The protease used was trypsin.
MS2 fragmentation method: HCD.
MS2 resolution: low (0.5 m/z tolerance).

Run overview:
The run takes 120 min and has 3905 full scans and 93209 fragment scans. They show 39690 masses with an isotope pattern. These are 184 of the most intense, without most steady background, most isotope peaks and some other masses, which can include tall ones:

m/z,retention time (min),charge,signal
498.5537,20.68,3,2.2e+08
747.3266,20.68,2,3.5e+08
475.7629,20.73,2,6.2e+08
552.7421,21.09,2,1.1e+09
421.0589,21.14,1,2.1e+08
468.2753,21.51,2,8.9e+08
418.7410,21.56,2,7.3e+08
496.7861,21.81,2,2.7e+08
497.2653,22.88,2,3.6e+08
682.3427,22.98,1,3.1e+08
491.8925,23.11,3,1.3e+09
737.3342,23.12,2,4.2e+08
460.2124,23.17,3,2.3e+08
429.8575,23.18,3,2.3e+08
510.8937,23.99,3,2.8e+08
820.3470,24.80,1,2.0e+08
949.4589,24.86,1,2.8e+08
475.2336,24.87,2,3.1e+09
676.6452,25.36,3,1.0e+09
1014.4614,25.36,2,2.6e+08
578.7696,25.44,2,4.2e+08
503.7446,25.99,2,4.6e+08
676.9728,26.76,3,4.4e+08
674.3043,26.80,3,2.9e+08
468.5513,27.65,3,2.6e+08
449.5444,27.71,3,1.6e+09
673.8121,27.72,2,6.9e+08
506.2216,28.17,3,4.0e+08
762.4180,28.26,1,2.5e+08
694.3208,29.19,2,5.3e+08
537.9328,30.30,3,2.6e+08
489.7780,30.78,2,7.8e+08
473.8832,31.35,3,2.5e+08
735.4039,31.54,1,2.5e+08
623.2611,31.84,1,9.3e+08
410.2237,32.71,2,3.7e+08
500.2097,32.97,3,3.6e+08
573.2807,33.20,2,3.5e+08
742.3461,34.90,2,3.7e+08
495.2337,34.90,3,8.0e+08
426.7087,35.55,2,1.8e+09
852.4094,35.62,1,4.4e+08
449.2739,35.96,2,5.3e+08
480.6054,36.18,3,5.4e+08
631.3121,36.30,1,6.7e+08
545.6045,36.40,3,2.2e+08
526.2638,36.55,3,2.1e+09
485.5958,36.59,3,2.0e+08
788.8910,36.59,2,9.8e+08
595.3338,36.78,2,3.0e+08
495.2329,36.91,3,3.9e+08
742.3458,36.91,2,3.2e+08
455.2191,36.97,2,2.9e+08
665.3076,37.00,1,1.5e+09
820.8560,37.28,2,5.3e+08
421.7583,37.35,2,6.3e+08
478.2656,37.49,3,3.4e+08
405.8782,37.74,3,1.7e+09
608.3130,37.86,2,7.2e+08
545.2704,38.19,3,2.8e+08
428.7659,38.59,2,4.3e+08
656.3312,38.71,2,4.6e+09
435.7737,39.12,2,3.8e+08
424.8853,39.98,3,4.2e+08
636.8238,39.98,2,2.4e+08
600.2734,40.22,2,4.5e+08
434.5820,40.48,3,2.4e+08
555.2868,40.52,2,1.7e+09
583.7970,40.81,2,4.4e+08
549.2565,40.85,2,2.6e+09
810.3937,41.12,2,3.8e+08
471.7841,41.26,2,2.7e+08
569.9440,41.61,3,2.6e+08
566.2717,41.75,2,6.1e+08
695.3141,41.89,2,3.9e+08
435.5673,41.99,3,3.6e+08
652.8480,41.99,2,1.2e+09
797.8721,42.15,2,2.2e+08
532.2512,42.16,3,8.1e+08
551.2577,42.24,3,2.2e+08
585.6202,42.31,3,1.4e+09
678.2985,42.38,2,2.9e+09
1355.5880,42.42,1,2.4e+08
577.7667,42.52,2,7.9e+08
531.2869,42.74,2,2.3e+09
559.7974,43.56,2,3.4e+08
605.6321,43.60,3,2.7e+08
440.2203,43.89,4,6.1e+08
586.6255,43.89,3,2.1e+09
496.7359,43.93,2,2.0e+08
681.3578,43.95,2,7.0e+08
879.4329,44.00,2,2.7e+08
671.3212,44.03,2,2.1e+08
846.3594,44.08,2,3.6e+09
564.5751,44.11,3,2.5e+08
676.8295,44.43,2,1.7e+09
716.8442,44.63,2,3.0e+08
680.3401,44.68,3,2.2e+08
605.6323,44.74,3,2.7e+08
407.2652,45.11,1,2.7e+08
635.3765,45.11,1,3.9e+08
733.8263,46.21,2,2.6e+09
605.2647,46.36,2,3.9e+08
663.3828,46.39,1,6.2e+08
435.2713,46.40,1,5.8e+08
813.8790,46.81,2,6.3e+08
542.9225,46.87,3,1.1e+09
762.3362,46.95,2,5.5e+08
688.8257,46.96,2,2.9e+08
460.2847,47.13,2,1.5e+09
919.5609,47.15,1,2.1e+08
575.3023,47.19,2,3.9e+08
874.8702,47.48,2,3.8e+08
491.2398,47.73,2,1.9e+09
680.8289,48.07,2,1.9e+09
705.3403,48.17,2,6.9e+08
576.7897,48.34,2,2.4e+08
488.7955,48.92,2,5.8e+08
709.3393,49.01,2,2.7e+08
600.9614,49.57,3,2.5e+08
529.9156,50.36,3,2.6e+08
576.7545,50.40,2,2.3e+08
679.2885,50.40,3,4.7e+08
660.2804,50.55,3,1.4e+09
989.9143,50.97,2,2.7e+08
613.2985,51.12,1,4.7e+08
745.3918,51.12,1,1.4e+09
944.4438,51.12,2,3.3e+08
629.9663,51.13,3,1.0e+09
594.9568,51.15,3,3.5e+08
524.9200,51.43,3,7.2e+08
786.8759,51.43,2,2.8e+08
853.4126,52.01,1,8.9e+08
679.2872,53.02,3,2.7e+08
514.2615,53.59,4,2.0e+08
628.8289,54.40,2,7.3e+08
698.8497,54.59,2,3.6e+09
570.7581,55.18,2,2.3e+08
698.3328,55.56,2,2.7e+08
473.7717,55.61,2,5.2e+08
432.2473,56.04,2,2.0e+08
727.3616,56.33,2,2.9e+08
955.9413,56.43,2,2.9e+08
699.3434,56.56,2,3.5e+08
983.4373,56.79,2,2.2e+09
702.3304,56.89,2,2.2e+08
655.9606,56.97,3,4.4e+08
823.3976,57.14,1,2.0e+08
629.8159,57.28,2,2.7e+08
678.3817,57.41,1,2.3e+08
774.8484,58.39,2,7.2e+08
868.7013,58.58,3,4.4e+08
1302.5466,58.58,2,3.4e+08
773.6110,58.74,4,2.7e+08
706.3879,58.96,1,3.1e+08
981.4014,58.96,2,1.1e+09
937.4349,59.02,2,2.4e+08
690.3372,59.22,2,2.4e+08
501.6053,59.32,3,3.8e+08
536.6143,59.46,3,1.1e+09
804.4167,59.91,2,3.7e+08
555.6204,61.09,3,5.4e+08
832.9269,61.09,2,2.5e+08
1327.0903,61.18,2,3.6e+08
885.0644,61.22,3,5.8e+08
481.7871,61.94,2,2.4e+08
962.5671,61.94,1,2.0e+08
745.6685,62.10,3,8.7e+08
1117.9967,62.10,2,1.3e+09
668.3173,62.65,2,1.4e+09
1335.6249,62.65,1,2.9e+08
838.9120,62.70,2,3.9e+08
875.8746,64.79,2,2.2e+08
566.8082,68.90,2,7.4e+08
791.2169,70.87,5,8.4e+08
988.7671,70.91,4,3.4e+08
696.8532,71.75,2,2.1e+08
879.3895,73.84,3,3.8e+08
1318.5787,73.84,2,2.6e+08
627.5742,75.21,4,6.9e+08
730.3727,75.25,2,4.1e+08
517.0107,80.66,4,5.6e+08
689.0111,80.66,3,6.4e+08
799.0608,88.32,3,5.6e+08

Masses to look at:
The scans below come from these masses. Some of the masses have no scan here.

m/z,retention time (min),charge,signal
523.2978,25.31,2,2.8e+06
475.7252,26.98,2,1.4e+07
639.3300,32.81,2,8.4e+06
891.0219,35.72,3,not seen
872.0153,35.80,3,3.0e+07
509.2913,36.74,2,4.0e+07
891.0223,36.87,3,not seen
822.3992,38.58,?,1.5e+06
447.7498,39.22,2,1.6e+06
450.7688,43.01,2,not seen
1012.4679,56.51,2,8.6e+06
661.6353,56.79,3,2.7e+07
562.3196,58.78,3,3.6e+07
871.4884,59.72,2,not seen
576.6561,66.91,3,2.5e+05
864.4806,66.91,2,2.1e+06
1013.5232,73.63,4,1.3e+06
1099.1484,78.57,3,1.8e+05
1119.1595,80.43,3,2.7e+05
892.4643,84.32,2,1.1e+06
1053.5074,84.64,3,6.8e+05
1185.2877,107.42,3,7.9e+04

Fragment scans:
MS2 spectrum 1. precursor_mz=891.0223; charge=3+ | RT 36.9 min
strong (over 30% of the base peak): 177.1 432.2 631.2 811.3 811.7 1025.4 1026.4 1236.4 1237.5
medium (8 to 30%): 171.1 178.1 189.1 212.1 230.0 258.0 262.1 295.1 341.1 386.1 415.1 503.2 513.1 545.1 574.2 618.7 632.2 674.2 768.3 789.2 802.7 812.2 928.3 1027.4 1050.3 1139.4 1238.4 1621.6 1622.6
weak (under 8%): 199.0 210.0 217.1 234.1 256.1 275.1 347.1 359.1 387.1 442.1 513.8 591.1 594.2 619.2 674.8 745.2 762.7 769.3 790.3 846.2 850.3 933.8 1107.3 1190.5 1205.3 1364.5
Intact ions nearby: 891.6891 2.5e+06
Peptide: [+57.0215]-FGPTC[+57.0215]ADEDPC[+57.0215]QPNPC[+57.0215]HGAAPC[+57.0215]R (70%)
Peak assignments: y3 432.2 | y3(2+) 217.1 | y4 503.2 | y5 574.2 | y6 631.2 | y7 768.3 | y8 928.3 | y9 1025.4 | y9(2+) 513.1 | y10 1139.4 | y11 1236.4 | y11(2+) 618.7 | y12 1364.5 | y13(2+) 762.7 | y14 1621.6 | y14(2+) 811.3 | y21(2+) 1205.3 | b2 262.1 | b3 359.1 | b9 1050.3 | y3-NH3 415.1 | b3-H2O 341.1 | b4-H2O 442.1 | b7-NH3 789.2 | a1 177.1 | a2 234.1 | y6+i 632.2 | y7+i 769.3 | b7-NH3+i 790.3 | y11+i 1237.5 | y14+i 1622.6

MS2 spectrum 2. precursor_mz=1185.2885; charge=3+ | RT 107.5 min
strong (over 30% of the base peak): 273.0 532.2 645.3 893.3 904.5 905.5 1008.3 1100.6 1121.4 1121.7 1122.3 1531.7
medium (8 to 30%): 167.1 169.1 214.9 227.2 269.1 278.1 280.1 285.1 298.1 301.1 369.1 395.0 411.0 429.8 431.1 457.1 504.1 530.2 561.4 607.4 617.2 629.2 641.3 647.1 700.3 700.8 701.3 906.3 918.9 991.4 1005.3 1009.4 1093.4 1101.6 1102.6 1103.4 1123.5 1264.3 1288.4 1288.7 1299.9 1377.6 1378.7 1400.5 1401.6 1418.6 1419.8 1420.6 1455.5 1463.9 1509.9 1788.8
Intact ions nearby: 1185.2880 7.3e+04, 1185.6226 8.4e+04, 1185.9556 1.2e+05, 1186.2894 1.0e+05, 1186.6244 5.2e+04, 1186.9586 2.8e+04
Peptide: HYVSC[+57.0215]FVDLPSIIFTINGINYPVPAEAYILK (90%)
Peak assignments: y5 607.4 | y8 904.5 | y10 1100.6 | y12 1377.6 | b2 301.1 | b5 647.1 | b7 893.3 | b8 1008.3 | b9 1121.4 | b9(2+) 561.4 | b12 1418.6 | b13 1531.7 | b27(2+) 1509.9 | b5-H2O 629.2 | a2 273.0 | a9 1093.4 | b12-H2O or b25-H2O(2+) 1400.5 | y8+i 905.5 | b8+i 1009.4 | y10+i 1101.6 | b12+i 1419.8

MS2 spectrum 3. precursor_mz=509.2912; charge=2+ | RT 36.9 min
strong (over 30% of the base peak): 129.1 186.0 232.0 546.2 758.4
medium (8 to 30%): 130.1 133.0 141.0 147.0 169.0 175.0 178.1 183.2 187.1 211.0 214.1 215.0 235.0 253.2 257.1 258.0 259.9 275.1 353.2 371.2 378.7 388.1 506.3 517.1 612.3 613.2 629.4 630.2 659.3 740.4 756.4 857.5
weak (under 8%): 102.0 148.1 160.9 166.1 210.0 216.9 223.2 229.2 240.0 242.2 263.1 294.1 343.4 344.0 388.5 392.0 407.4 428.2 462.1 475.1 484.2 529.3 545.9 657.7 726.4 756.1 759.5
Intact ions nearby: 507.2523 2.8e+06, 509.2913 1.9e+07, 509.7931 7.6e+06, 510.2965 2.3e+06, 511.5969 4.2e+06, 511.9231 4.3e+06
Peptide: C[+57.0215]VEQILKK (99%)
Peak assignments: y1 147.0 | y2 275.1 | y3 388.1 | y5 629.4 | y6 758.4 | y7 857.5 | b2 259.9 | b4 517.1 | b5 630.2 | y1-H2O 129.1 | y2-H2O 257.1 | y4-NH3 484.2 | b5-NH3 613.2 | b6-NH3 726.4 | a1 133.0 | a2 232.0 | y5-NH3 or b5-H2O 612.3 | y6+i 759.5

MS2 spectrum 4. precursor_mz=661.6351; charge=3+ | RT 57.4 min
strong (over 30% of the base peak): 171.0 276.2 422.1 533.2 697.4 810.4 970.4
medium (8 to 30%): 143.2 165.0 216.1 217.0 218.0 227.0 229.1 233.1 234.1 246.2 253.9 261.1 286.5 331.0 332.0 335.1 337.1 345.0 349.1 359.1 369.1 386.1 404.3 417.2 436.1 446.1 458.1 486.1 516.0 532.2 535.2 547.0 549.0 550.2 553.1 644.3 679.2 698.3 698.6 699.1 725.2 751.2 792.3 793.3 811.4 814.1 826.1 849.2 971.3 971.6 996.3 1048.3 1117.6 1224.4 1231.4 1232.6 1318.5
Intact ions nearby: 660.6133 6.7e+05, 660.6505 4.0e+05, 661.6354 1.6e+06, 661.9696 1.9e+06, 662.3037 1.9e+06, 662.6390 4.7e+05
Peptide: none found

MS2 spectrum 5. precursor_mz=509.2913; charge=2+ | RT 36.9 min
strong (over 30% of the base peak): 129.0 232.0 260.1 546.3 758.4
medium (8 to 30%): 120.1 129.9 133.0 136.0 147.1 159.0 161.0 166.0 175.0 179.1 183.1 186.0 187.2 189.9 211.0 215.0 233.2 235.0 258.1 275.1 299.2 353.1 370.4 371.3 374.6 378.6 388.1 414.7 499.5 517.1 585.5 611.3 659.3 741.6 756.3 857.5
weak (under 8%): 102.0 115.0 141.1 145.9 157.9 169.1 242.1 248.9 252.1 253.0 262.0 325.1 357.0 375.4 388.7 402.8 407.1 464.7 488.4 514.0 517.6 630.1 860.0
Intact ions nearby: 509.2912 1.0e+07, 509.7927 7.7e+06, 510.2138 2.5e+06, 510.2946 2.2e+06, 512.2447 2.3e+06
Same precursor as scan 3 and at about the same time. The peaks in common include that scan's b2, b4, b5, y1, y2, y3, y6 and y7.
Peptide: C[+57.0215]VEQILKK (99%)
Peak assignments: y1 147.1 | y2 275.1 | y3 388.1 | y6 758.4 | y7 857.5 | b2 260.1 | b4 517.1 | b5 630.1 | y1-H2O 129.0 | b2-H2O 242.1 | a1 133.0 | a2 232.0

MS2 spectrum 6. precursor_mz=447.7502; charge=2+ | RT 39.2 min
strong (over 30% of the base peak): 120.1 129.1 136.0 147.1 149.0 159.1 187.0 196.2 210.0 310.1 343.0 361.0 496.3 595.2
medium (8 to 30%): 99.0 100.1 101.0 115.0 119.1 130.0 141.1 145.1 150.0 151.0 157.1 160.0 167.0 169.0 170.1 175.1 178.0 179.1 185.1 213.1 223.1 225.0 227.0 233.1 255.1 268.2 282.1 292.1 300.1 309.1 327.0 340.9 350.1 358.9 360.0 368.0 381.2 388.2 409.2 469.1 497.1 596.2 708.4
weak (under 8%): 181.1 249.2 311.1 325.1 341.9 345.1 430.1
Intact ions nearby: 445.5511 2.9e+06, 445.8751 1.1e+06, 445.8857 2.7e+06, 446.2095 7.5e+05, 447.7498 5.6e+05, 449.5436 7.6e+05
Peptide: DALVSVYK (99%)
Peak assignments: y1 147.1 | y2 310.1 | y3 409.2 | y4 496.3 | y5 595.2 | y6 708.4 | b2 187.0 | b3 300.1 | y1-H2O 129.1 | y2-H2O 292.1 | b2-H2O 169.0 | b3-H2O 282.1 | b4-H2O 381.2 | a2 159.1 | imm(Y) 136.0 | y4+i 497.1 | y5+i 596.2

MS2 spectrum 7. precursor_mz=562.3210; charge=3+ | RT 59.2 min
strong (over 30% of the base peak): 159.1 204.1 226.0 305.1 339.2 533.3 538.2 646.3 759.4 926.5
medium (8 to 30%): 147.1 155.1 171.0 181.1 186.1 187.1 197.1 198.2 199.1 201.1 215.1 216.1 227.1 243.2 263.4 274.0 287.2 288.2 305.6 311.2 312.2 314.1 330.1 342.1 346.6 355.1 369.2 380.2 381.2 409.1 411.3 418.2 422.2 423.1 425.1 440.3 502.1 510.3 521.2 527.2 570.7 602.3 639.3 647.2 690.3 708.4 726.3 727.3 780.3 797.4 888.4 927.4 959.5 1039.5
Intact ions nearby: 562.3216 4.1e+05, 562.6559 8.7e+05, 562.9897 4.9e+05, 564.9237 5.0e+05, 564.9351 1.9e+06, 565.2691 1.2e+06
Peptide: KAPQLTSAELIDLTGK (99%)
Peak assignments: y1 147.1 | y2 204.1 | y3 305.1 | y4 418.2 | y5 533.3 | y6 646.3 | y7 759.4 | y7(2+) 380.2 | y8 888.4 | y9 959.5 | b4 425.1 | b5 538.2 | b6 639.3 | b7 726.3 | b8 797.4 | b9 926.5 | b10 1039.5 | b5-NH3 521.2 | a5 510.3 | y6+i 647.2 | b9+i 927.4

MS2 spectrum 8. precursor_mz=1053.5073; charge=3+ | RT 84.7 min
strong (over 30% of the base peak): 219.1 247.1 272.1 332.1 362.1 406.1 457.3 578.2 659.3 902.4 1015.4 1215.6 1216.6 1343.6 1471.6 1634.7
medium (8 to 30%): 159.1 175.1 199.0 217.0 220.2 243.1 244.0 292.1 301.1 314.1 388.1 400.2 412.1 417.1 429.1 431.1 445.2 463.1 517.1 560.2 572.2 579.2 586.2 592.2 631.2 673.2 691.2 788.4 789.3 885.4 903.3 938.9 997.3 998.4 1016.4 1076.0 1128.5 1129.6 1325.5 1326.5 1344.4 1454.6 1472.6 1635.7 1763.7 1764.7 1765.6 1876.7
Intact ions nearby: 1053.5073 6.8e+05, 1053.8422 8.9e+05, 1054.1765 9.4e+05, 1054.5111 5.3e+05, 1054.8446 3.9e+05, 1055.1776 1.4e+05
Peptide: FVDTDIWNQYLEYQQSLLNESDGKPR (99%)
Peak assignments: y1 175.1 | y2 272.1 | y3 400.2 | y4 457.3 | y5 572.2 | y6 659.3 | y7 788.4 | y8 902.4 | y9 1015.4 | y10 1128.5 | y11 1215.6 | y12 1343.6 | y13 1471.6 | y14 1634.7 | y15 1763.7 | y16 1876.7 | y16(2+) 938.9 | b2 247.1 | b3 362.1 | b4 463.1 | b5 578.2 | b6 691.2 | y8-NH3 885.4 | y13-NH3 1454.6 | b4-H2O 445.2 | b6-H2O 673.2 | a2 219.1 | b5-H2O or b9(2+) 560.2 | y18-NH3(2+) or y18-H2O(2+) 1076.0 | imm(W) 159.1 | b5+i 579.2 | y7+i 789.3 | y8+i 903.3 | y9+i 1016.4 | y10+i 1129.6 | y11+i 1216.6 | y12+i 1344.4 | y13+i 1472.6 | y14+i 1635.7 | y15+i 1764.7

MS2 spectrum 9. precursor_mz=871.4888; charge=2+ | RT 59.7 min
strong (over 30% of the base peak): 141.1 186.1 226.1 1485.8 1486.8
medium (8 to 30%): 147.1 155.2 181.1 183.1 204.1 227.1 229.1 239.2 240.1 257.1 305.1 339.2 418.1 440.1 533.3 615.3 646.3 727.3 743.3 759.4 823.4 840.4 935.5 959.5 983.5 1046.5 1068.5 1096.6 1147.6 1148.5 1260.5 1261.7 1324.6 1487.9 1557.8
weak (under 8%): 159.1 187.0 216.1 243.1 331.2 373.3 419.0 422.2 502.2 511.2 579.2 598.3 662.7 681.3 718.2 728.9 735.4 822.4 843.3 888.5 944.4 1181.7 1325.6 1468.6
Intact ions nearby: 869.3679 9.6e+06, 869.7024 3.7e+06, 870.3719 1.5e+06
Compared with scan 7, this peptide measures about 57.02 Da heavier. Recurring here: that scan's y2, y3, y4, y5, y6, y7, y8 and y9. Moved by the same mass: that scan's b9 to 983.5, b10 to 1096.6.
Peptide: [+57.0215]-KAPQLTSAELIDLTGK (70%) / K[+57.0215]APQLTSAELIDLTGK (15%)
The peaks do not settle the modification site.
Peak assignments (best match): y1 147.1 | y2 204.1 | y3 305.1 | y4 418.1 | y5 533.3 | y6 646.3 | y7 759.4 | y8 888.5 | y9 959.5 | y10 1046.5 | y11 1147.6 | y12 1260.5 | y14 1485.8 | y14(2+) 743.3 | b1 186.1 | b2 257.1 | b9 983.5 | b10 1096.6 | b12 1324.6 | b12(2+) 662.7 | b2-H2O 239.2 | b2-NH3 240.1 | a2 229.1 | a10 1068.5 | a11 1181.7 | y11+i 1148.5 | y12+i 1261.7 | b12+i 1325.6 | y14+i 1486.8

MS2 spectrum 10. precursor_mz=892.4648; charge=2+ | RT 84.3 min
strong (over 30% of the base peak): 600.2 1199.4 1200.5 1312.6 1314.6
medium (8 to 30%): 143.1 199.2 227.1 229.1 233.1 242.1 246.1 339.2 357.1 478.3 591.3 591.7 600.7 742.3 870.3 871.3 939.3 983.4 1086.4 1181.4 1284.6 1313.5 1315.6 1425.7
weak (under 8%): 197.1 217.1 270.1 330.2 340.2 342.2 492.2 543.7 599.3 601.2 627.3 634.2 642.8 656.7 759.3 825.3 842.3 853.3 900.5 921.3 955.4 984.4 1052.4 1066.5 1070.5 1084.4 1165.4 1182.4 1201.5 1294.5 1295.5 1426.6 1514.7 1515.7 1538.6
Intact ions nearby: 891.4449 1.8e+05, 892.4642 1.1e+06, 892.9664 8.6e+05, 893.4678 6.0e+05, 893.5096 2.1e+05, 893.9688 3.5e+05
Peptide: LFNDHDQLTDLILLN (99%)
Peak assignments: y2 246.1 | b5 627.3 | b6 742.3 | b7 870.3 | b8 983.4 | b8(2+) 492.2 | b9 1084.4 | b10 1199.4 | b10(2+) 600.2 | b11 1312.6 | b11(2+) 656.7 | b12 1425.7 | b13 1538.6 | y2-NH3 229.1 | y3-NH3 342.2 | b3-H2O 357.1 | b7-NH3 853.3 | b9-H2O 1066.5 | b10-H2O 1181.4 | b10-H2O(2+) 591.3 | b11-H2O 1294.5 | b11-NH3 1295.5 | a2 233.1 | a5 599.3 | a7 842.3 | a8 955.4 | a11 1284.6 | b7+i 871.3 | b8+i 984.4 | b10+i 1200.5 | b11+i 1313.5 | b12+i 1426.6

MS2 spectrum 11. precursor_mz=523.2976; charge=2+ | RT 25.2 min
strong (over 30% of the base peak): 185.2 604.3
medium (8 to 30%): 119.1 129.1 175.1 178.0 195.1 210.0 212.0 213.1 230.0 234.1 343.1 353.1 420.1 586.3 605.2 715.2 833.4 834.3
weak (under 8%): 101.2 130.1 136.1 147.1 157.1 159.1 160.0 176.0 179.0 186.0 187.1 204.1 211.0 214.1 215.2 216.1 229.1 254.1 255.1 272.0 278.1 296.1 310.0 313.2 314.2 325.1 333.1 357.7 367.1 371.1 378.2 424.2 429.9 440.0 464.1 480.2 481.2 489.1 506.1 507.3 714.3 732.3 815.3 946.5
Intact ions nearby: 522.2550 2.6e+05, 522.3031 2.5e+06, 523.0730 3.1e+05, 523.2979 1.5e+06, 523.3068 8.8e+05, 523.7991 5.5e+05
Peptide: VLTQPSSVSK (99%)
Peak assignments: y1 147.1 | y2 234.1 | y3 333.1 | y4 420.1 | y5 507.3 | y5(2+) 254.1 | y6 604.3 | y7 732.3 | y8 833.4 | y9 946.5 | b2 213.1 | b3 314.2 | y1-H2O 129.1 | y6-H2O 586.3 | y7-H2O 714.3 | b2-H2O 195.1 | b3-H2O 296.1 | b4-H2O 424.2 | a2 185.2 | y6+i 605.2 | y8+i 834.3

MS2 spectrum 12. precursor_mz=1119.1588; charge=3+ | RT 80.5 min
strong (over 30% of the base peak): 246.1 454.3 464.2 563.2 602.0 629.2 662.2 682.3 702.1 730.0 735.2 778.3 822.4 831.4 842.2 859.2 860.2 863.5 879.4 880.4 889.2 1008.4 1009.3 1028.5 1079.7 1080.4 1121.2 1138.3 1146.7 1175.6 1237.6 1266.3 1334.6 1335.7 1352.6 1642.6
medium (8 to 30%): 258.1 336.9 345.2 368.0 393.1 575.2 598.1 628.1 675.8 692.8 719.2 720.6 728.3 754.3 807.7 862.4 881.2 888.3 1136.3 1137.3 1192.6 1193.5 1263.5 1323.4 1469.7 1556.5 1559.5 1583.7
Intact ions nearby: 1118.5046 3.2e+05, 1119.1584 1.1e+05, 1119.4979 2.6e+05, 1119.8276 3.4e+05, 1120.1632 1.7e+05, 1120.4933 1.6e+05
Peptide: no confident match

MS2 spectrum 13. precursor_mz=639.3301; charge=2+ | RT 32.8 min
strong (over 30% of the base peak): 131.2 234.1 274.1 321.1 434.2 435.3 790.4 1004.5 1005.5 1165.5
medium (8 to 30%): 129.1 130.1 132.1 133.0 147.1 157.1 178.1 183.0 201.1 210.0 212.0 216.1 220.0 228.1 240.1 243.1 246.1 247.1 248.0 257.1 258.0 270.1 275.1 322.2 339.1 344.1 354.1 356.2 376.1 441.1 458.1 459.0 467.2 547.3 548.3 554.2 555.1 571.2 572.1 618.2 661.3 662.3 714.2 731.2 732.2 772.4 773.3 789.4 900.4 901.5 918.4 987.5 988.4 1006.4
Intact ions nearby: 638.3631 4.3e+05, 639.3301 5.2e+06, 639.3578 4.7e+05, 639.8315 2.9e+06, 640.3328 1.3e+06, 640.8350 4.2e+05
Peptide: IC[+57.0215]SQQNILSSK (99%)
Peak assignments: y1 147.1 | y2 234.1 | y3 321.1 | y4 434.2 | y5 547.3 | y6 661.3 | y7 789.4 | y9 1004.5 | b2 274.1 | b6 731.2 | y1-H2O 129.1 | y2-H2O 216.1 | y7-NH3 772.4 | y8-NH3 900.4 | y9-NH3 987.5 | b6-NH3 714.2 | a2 246.1

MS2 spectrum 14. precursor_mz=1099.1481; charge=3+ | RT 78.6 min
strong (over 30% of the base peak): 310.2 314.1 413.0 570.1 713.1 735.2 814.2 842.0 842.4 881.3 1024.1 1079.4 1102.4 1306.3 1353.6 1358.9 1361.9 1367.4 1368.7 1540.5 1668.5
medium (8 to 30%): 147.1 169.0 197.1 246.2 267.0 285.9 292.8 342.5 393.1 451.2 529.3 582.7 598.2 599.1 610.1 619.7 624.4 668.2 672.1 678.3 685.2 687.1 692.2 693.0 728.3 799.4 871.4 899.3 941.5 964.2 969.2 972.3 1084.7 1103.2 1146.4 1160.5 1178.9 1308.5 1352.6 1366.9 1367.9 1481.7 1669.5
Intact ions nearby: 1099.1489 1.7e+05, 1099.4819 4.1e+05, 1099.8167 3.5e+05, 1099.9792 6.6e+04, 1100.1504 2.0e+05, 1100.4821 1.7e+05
Peptide: C[+57.0215]AC[+57.0215]SN[-17.0265]HEPYFGYAGAFKC[+57.0215]LAEGSGDVAFVK (70%)
Peak assignments: y1 147.1 | y2 246.2 | y3 393.1 | y3(2+) 197.1 | y6 678.3 | y7 735.2 | y11 1079.4 | y13 1352.6 | y15(2+) 814.2 | y20(2+) 1024.1 | y22(2+) 1178.9 | b6 713.1 | b7 842.0 | b9 1102.4 | b11 1306.3 | b13 1540.5 | b14(2+) 799.4 | b15 1668.5 | b17(2+) 972.3 | b25(2+) 1367.4 | b16-H2O(2+) 899.3 | a6 685.2 | b9+i 1103.2 | b15+i 1669.5

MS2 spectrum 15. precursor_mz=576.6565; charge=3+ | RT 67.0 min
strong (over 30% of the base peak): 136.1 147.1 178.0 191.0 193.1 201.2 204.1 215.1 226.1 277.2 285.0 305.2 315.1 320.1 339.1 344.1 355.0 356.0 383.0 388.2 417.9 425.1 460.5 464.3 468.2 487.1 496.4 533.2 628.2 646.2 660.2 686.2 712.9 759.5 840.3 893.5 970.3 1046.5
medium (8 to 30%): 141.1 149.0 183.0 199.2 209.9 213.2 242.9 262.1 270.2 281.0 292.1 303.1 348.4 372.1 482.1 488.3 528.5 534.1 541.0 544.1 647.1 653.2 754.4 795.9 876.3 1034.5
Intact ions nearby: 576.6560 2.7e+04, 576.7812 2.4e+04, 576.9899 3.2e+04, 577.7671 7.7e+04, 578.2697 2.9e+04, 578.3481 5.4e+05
Compared with scan 7, this peptide measures about 43.01 Da heavier. The peaks in common include that scan's y1, y2, y3, y5, y6 and y7. Shifted by that mass: that scan's b4 to 468.2.
Peptide: [+43.0058]-KAPQLTSAELIDLTGK (85%)
Peak assignments: y1 147.1 | y2 204.1 | y3 305.2 | y4(2+) 209.9 | y5 533.2 | y6 646.2 | y7 759.5 | y10 1046.5 | b4 468.2 | b13(2+) 712.9 | a2 215.1 | b14-NH3(2+) or b14-H2O(2+) 754.4 | y5+i 534.1 | y6+i 647.1

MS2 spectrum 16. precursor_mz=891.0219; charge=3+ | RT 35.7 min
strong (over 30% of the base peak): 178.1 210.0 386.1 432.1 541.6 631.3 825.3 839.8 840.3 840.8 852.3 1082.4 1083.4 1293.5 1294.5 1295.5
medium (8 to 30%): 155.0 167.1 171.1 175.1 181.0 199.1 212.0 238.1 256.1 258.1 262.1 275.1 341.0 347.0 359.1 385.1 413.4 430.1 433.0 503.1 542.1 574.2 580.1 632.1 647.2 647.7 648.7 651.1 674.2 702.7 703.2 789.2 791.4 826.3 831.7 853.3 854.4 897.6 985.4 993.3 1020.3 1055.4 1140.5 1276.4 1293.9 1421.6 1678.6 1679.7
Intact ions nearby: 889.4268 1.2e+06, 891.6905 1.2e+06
Peptide: FGPTC[+57.0215]ADEDPC[+57.0215]QPNPC[+57.0215]H[+57.0215]GAAPC[+57.0215]R (90%)
Peak assignments: y1 175.1 | y3 432.1 | y4 503.1 | y5 574.2 | y6 631.3 | y7 825.3 | y7(2+) 413.4 | y8 985.4 | y9 1082.4 | y9(2+) 541.6 | y11 1293.5 | y11(2+) 647.7 | y12 1421.6 | y13(2+) 791.4 | y14 1678.6 | y14(2+) 840.3 | y15(2+) 897.6 | y18(2+) 1055.4 | b9 993.3 | b4-H2O 385.1 | y7+i 826.3 | y9+i 1083.4 | y14+i 1679.7

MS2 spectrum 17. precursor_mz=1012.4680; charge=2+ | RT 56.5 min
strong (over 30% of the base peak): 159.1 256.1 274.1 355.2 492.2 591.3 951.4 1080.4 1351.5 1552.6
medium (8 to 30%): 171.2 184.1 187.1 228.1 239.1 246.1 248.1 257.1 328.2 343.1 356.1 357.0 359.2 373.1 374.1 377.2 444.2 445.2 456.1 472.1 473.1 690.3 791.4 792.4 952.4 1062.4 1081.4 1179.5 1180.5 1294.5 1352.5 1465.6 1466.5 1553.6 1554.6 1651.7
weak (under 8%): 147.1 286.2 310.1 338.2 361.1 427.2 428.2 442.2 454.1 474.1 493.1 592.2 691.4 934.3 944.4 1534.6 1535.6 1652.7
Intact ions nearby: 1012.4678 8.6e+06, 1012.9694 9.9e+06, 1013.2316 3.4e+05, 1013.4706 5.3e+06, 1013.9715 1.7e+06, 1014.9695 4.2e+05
Peptide: WSVVSNGDVEC[+57.0215]TVVDETK (99%)
Peak assignments: y1 147.1 | y2 248.1 | y3 377.2 | y4 492.2 | y5 591.3 | y6 690.3 | y7 791.4 | y8 951.4 | y9 1080.4 | y10 1179.5 | y11 1294.5 | y12 1351.5 | y13 1465.6 | y14 1552.6 | y15 1651.7 | b2 274.1 | b3 373.1 | b4 472.1 | b9 944.4 | y3-H2O 359.2 | y8-NH3 934.3 | y9-H2O 1062.4 | y14-H2O 1534.6 | y14-NH3 1535.6 | b2-H2O 256.1 | b3-H2O 355.2 | b4-H2O 454.1 | a2 246.1 | a4 444.2 | b3-H2O+i 356.1 | y4+i 493.1 | y5+i 592.2 | y6+i 691.4 | y7+i 792.4 | y8+i 952.4 | y9+i 1081.4 | y10+i 1180.5 | y12+i 1352.5 | y13+i 1466.5 | y14+i 1553.6 | y15+i 1652.7

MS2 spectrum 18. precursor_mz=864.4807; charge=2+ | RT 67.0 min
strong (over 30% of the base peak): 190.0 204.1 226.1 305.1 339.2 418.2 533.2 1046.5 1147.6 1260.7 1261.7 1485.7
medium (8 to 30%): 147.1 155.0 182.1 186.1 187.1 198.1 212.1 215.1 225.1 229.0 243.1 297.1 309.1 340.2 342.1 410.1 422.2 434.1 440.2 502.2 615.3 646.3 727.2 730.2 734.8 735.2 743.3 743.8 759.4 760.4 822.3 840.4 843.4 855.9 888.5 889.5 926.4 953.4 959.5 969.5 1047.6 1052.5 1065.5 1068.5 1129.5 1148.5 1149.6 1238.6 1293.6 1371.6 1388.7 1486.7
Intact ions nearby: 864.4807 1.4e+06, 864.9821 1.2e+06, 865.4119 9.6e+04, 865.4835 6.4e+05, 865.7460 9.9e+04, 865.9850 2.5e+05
The same neutral mass as scan 15, at another charge and at about the same time. Recurring here: scan 15's y1, y2, y3, y5, y6, y7 and y10.
Peptide: [+43.0058]-KAPQLTSAELIDLTGK (90%)
Peak assignments: y1 147.1 | y2 204.1 | y3 305.1 | y4 418.2 | y5 533.2 | y6 646.3 | y7 759.4 | y8 888.5 | y9 959.5 | y10 1046.5 | y11 1147.6 | y12 1260.7 | y13 1388.7 | y14 1485.7 | y14(2+) 743.3 | b2 243.1 | b3 340.2 | b8 840.4 | b9 969.5 | y2-H2O 186.1 | b2-H2O 225.1 | b2-NH3 226.1 | b8-H2O 822.3 | b10-NH3 1065.5 | b12-NH3 1293.6 | a2 215.1 | a4 440.2 | y8+i 889.5 | y10+i 1047.6 | y11+i 1148.5 | y12+i 1261.7 | y14+i 1486.7

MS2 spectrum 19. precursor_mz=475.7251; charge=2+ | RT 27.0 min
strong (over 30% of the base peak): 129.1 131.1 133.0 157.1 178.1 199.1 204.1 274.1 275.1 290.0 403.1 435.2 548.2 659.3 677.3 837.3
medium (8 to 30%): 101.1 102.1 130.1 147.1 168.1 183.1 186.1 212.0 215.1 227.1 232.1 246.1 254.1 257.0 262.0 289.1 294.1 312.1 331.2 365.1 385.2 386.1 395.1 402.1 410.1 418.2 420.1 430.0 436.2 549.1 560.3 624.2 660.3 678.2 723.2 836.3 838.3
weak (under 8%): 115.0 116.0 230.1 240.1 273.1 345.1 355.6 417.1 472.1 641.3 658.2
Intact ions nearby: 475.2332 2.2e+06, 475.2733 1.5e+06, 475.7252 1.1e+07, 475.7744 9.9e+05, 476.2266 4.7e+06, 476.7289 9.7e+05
Peptide: LC[+57.0215]Q[+0.9840]LC[+57.0215]AGK (99%)
Peak assignments: y1 147.1 | y2 204.1 | y3 275.1 | y4 435.2 | y5 548.2 | y6 677.3 | y7 837.3 | b2 274.1 | b3 403.1 | y1-H2O 129.1 | y2-H2O 186.1 | y4-H2O 417.1 | y4-NH3 418.2 | b3-H2O 385.2 | b5-H2O 658.2 | a2 246.1 | y3-H2O or b2-NH3 257.0 | y4+i 436.2 | y5+i 549.1 | y6+i 678.2 | y7+i 838.3

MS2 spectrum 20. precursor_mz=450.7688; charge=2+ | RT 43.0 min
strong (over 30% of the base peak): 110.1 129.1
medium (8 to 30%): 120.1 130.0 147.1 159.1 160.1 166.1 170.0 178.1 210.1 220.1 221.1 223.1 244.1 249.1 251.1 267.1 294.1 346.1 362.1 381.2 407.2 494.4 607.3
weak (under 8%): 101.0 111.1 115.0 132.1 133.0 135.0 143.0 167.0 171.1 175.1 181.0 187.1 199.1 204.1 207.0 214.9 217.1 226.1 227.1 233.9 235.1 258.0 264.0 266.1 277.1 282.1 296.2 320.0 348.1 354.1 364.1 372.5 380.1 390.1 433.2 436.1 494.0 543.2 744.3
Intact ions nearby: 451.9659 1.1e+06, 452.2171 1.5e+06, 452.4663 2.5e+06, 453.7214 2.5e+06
Peptide: [+57.0215]-VHIISFK (85%)
Peak assignments: y1 147.1 | y3 381.2 | y4 494.4 | y6 744.3 | b3 407.2 | y3-NH3 364.1 | a1 129.1 | a2 266.1 | b2 or y2 294.1 | y5 or b5 607.3 | imm(H) 110.1 | imm(F) 120.1

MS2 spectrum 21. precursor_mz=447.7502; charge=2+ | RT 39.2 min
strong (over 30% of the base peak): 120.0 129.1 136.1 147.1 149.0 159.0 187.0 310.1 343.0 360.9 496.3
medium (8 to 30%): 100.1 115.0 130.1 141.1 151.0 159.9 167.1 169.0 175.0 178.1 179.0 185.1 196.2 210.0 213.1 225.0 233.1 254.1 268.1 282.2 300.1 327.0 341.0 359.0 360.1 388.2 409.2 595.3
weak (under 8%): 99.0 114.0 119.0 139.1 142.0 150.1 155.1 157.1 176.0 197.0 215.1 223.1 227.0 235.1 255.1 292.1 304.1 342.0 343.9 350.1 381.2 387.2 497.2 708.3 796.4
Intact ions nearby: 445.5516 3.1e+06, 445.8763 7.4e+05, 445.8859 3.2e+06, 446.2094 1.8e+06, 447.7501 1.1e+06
Same precursor as scan 6 and at about the same time. Shared peaks include scan 6's b2, b3, y1, y2, y3, y4, y5 and y6.
Peptide: DALVSVYK (99%)
Peak assignments: y1 147.1 | y2 310.1 | y3 409.2 | y4 496.3 | y5 595.3 | y6 708.3 | b2 187.0 | b3 300.1 | y1-H2O 129.1 | y2-H2O 292.1 | b2-H2O 169.0 | b3-H2O 282.2 | a2 159.0 | imm(Y) 136.1 | y4+i 497.2

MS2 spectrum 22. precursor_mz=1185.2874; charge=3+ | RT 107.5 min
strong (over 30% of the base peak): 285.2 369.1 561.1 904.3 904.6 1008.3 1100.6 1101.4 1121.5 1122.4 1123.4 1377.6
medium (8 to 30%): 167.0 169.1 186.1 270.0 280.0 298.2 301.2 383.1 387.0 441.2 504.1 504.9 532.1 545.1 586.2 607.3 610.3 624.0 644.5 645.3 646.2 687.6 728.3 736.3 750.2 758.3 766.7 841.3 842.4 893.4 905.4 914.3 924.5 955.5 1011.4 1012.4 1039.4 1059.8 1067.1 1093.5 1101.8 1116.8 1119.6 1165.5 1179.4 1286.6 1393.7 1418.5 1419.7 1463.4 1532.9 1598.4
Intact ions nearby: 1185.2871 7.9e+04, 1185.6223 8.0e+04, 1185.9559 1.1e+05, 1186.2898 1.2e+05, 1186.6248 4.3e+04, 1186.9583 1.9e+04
Same precursor as scan 2 and at about the same time. Shared peaks include scan 2's b8, b9, b9(2+), b12, y5, y8, y10 and y12.
Peptide: HYVSC[+57.0215]FVDLPSIIFTINGINYPVPAEAYILK (90%)
Peak assignments: y5 607.3 | y6 736.3 | y6(2+) 369.1 | y8 904.3 | y10 1100.6 | y12 1377.6 | b2 301.2 | b7 893.4 | b8 1008.3 | b8(2+) 504.9 | b9 1121.5 | b9(2+) 561.1 | b12 1418.5 | a9 1093.5 | p-H2O(3+) 1179.4 | y10+i 1101.4 | b9+i 1122.4 | b12+i 1419.7

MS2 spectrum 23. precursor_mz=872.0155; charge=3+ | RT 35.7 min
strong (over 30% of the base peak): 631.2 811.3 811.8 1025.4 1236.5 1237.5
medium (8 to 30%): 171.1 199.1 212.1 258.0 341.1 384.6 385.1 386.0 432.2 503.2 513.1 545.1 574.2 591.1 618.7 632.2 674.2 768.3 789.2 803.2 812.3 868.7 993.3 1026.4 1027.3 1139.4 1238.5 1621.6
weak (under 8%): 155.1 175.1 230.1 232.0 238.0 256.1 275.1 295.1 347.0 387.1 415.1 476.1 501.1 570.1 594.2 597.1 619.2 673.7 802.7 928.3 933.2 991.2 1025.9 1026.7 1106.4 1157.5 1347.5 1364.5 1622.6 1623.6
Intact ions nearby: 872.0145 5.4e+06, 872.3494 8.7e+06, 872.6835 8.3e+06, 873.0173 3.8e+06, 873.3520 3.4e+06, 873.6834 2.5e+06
Compared with scan 16, the neutral mass is about 57.02 Da lighter. Shared peaks include that scan's b9, y1, y3, y4, y5 and y6. Moved by the same mass, divided by the ion's charge: that scan's y7 to 768.3, y7(2+) to 384.6, y8 to 928.3, y9 to 1025.4, y9(2+) to 513.1.
Peptide: FGPTC[+57.0215]ADEDPC[+57.0215]QPNPC[+57.0215]HGAAPC[+57.0215]R (99%)
Peak assignments: y1 175.1 | y3 432.2 | y4 503.2 | y5 574.2 | y6 631.2 | y7 768.3 | y7(2+) 384.6 | y8 928.3 | y9 1025.4 | y9(2+) 513.1 | y10 1139.4 | y11 1236.5 | y11(2+) 618.7 | y12 1364.5 | y14 1621.6 | y14(2+) 811.8 | y15(2+) 868.7 | y16(2+) 933.2 | y17(2+) 991.2 | y18(2+) 1026.7 | y19(2+) 1106.4 | b9 993.3 | y3-NH3 415.1 | y12-NH3 1347.5 | b4-H2O 385.1 | b5-H2O 545.1 | y12-NH3(2+) or y12-H2O(2+) 674.2 | y6+i 632.2 | y11+i 1237.5 | y14+i 1622.6

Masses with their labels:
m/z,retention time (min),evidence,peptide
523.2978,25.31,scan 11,VLTQPSSVSK
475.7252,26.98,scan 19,LC[+57.0215]Q[+0.9840]LC[+57.0215]AGK
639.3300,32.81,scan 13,IC[+57.0215]SQQNILSSK
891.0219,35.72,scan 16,FGPTC[+57.0215]ADEDPC[+57.0215]QPNPC[+57.0215]H[+57.0215]GAAPC[+57.0215]R
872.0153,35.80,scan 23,FGPTC[+57.0215]ADEDPC[+57.0215]QPNPC[+57.0215]HGAAPC[+57.0215]R
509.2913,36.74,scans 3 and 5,C[+57.0215]VEQILKK
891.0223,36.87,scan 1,[+57.0215]-FGPTC[+57.0215]ADEDPC[+57.0215]QPNPC[+57.0215]HGAAPC[+57.0215]R (uncertain)
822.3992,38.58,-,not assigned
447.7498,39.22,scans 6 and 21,DALVSVYK
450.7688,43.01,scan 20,[+57.0215]-VHIISFK
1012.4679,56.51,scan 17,WSVVSNGDVEC[+57.0215]TVVDETK
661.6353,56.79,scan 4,not assigned
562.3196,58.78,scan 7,KAPQLTSAELIDLTGK
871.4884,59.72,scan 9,[+57.0215]-KAPQLTSAELIDLTGK (site uncertain)
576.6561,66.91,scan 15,[+43.0058]-KAPQLTSAELIDLTGK
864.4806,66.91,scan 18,[+43.0058]-KAPQLTSAELIDLTGK
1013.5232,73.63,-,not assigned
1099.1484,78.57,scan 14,C[+57.0215]AC[+57.0215]SN[-17.0265]HEPYFGYAGAFKC[+57.0215]LAEGSGDVAFVK (uncertain)
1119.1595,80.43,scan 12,not assigned
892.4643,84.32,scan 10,LFNDHDQLTDLILLN
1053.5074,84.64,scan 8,FVDTDIWNQYLEYQQSLLNESDGKPR
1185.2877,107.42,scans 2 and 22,HYVSC[+57.0215]FVDLPSIIFTINGINYPVPAEAYILK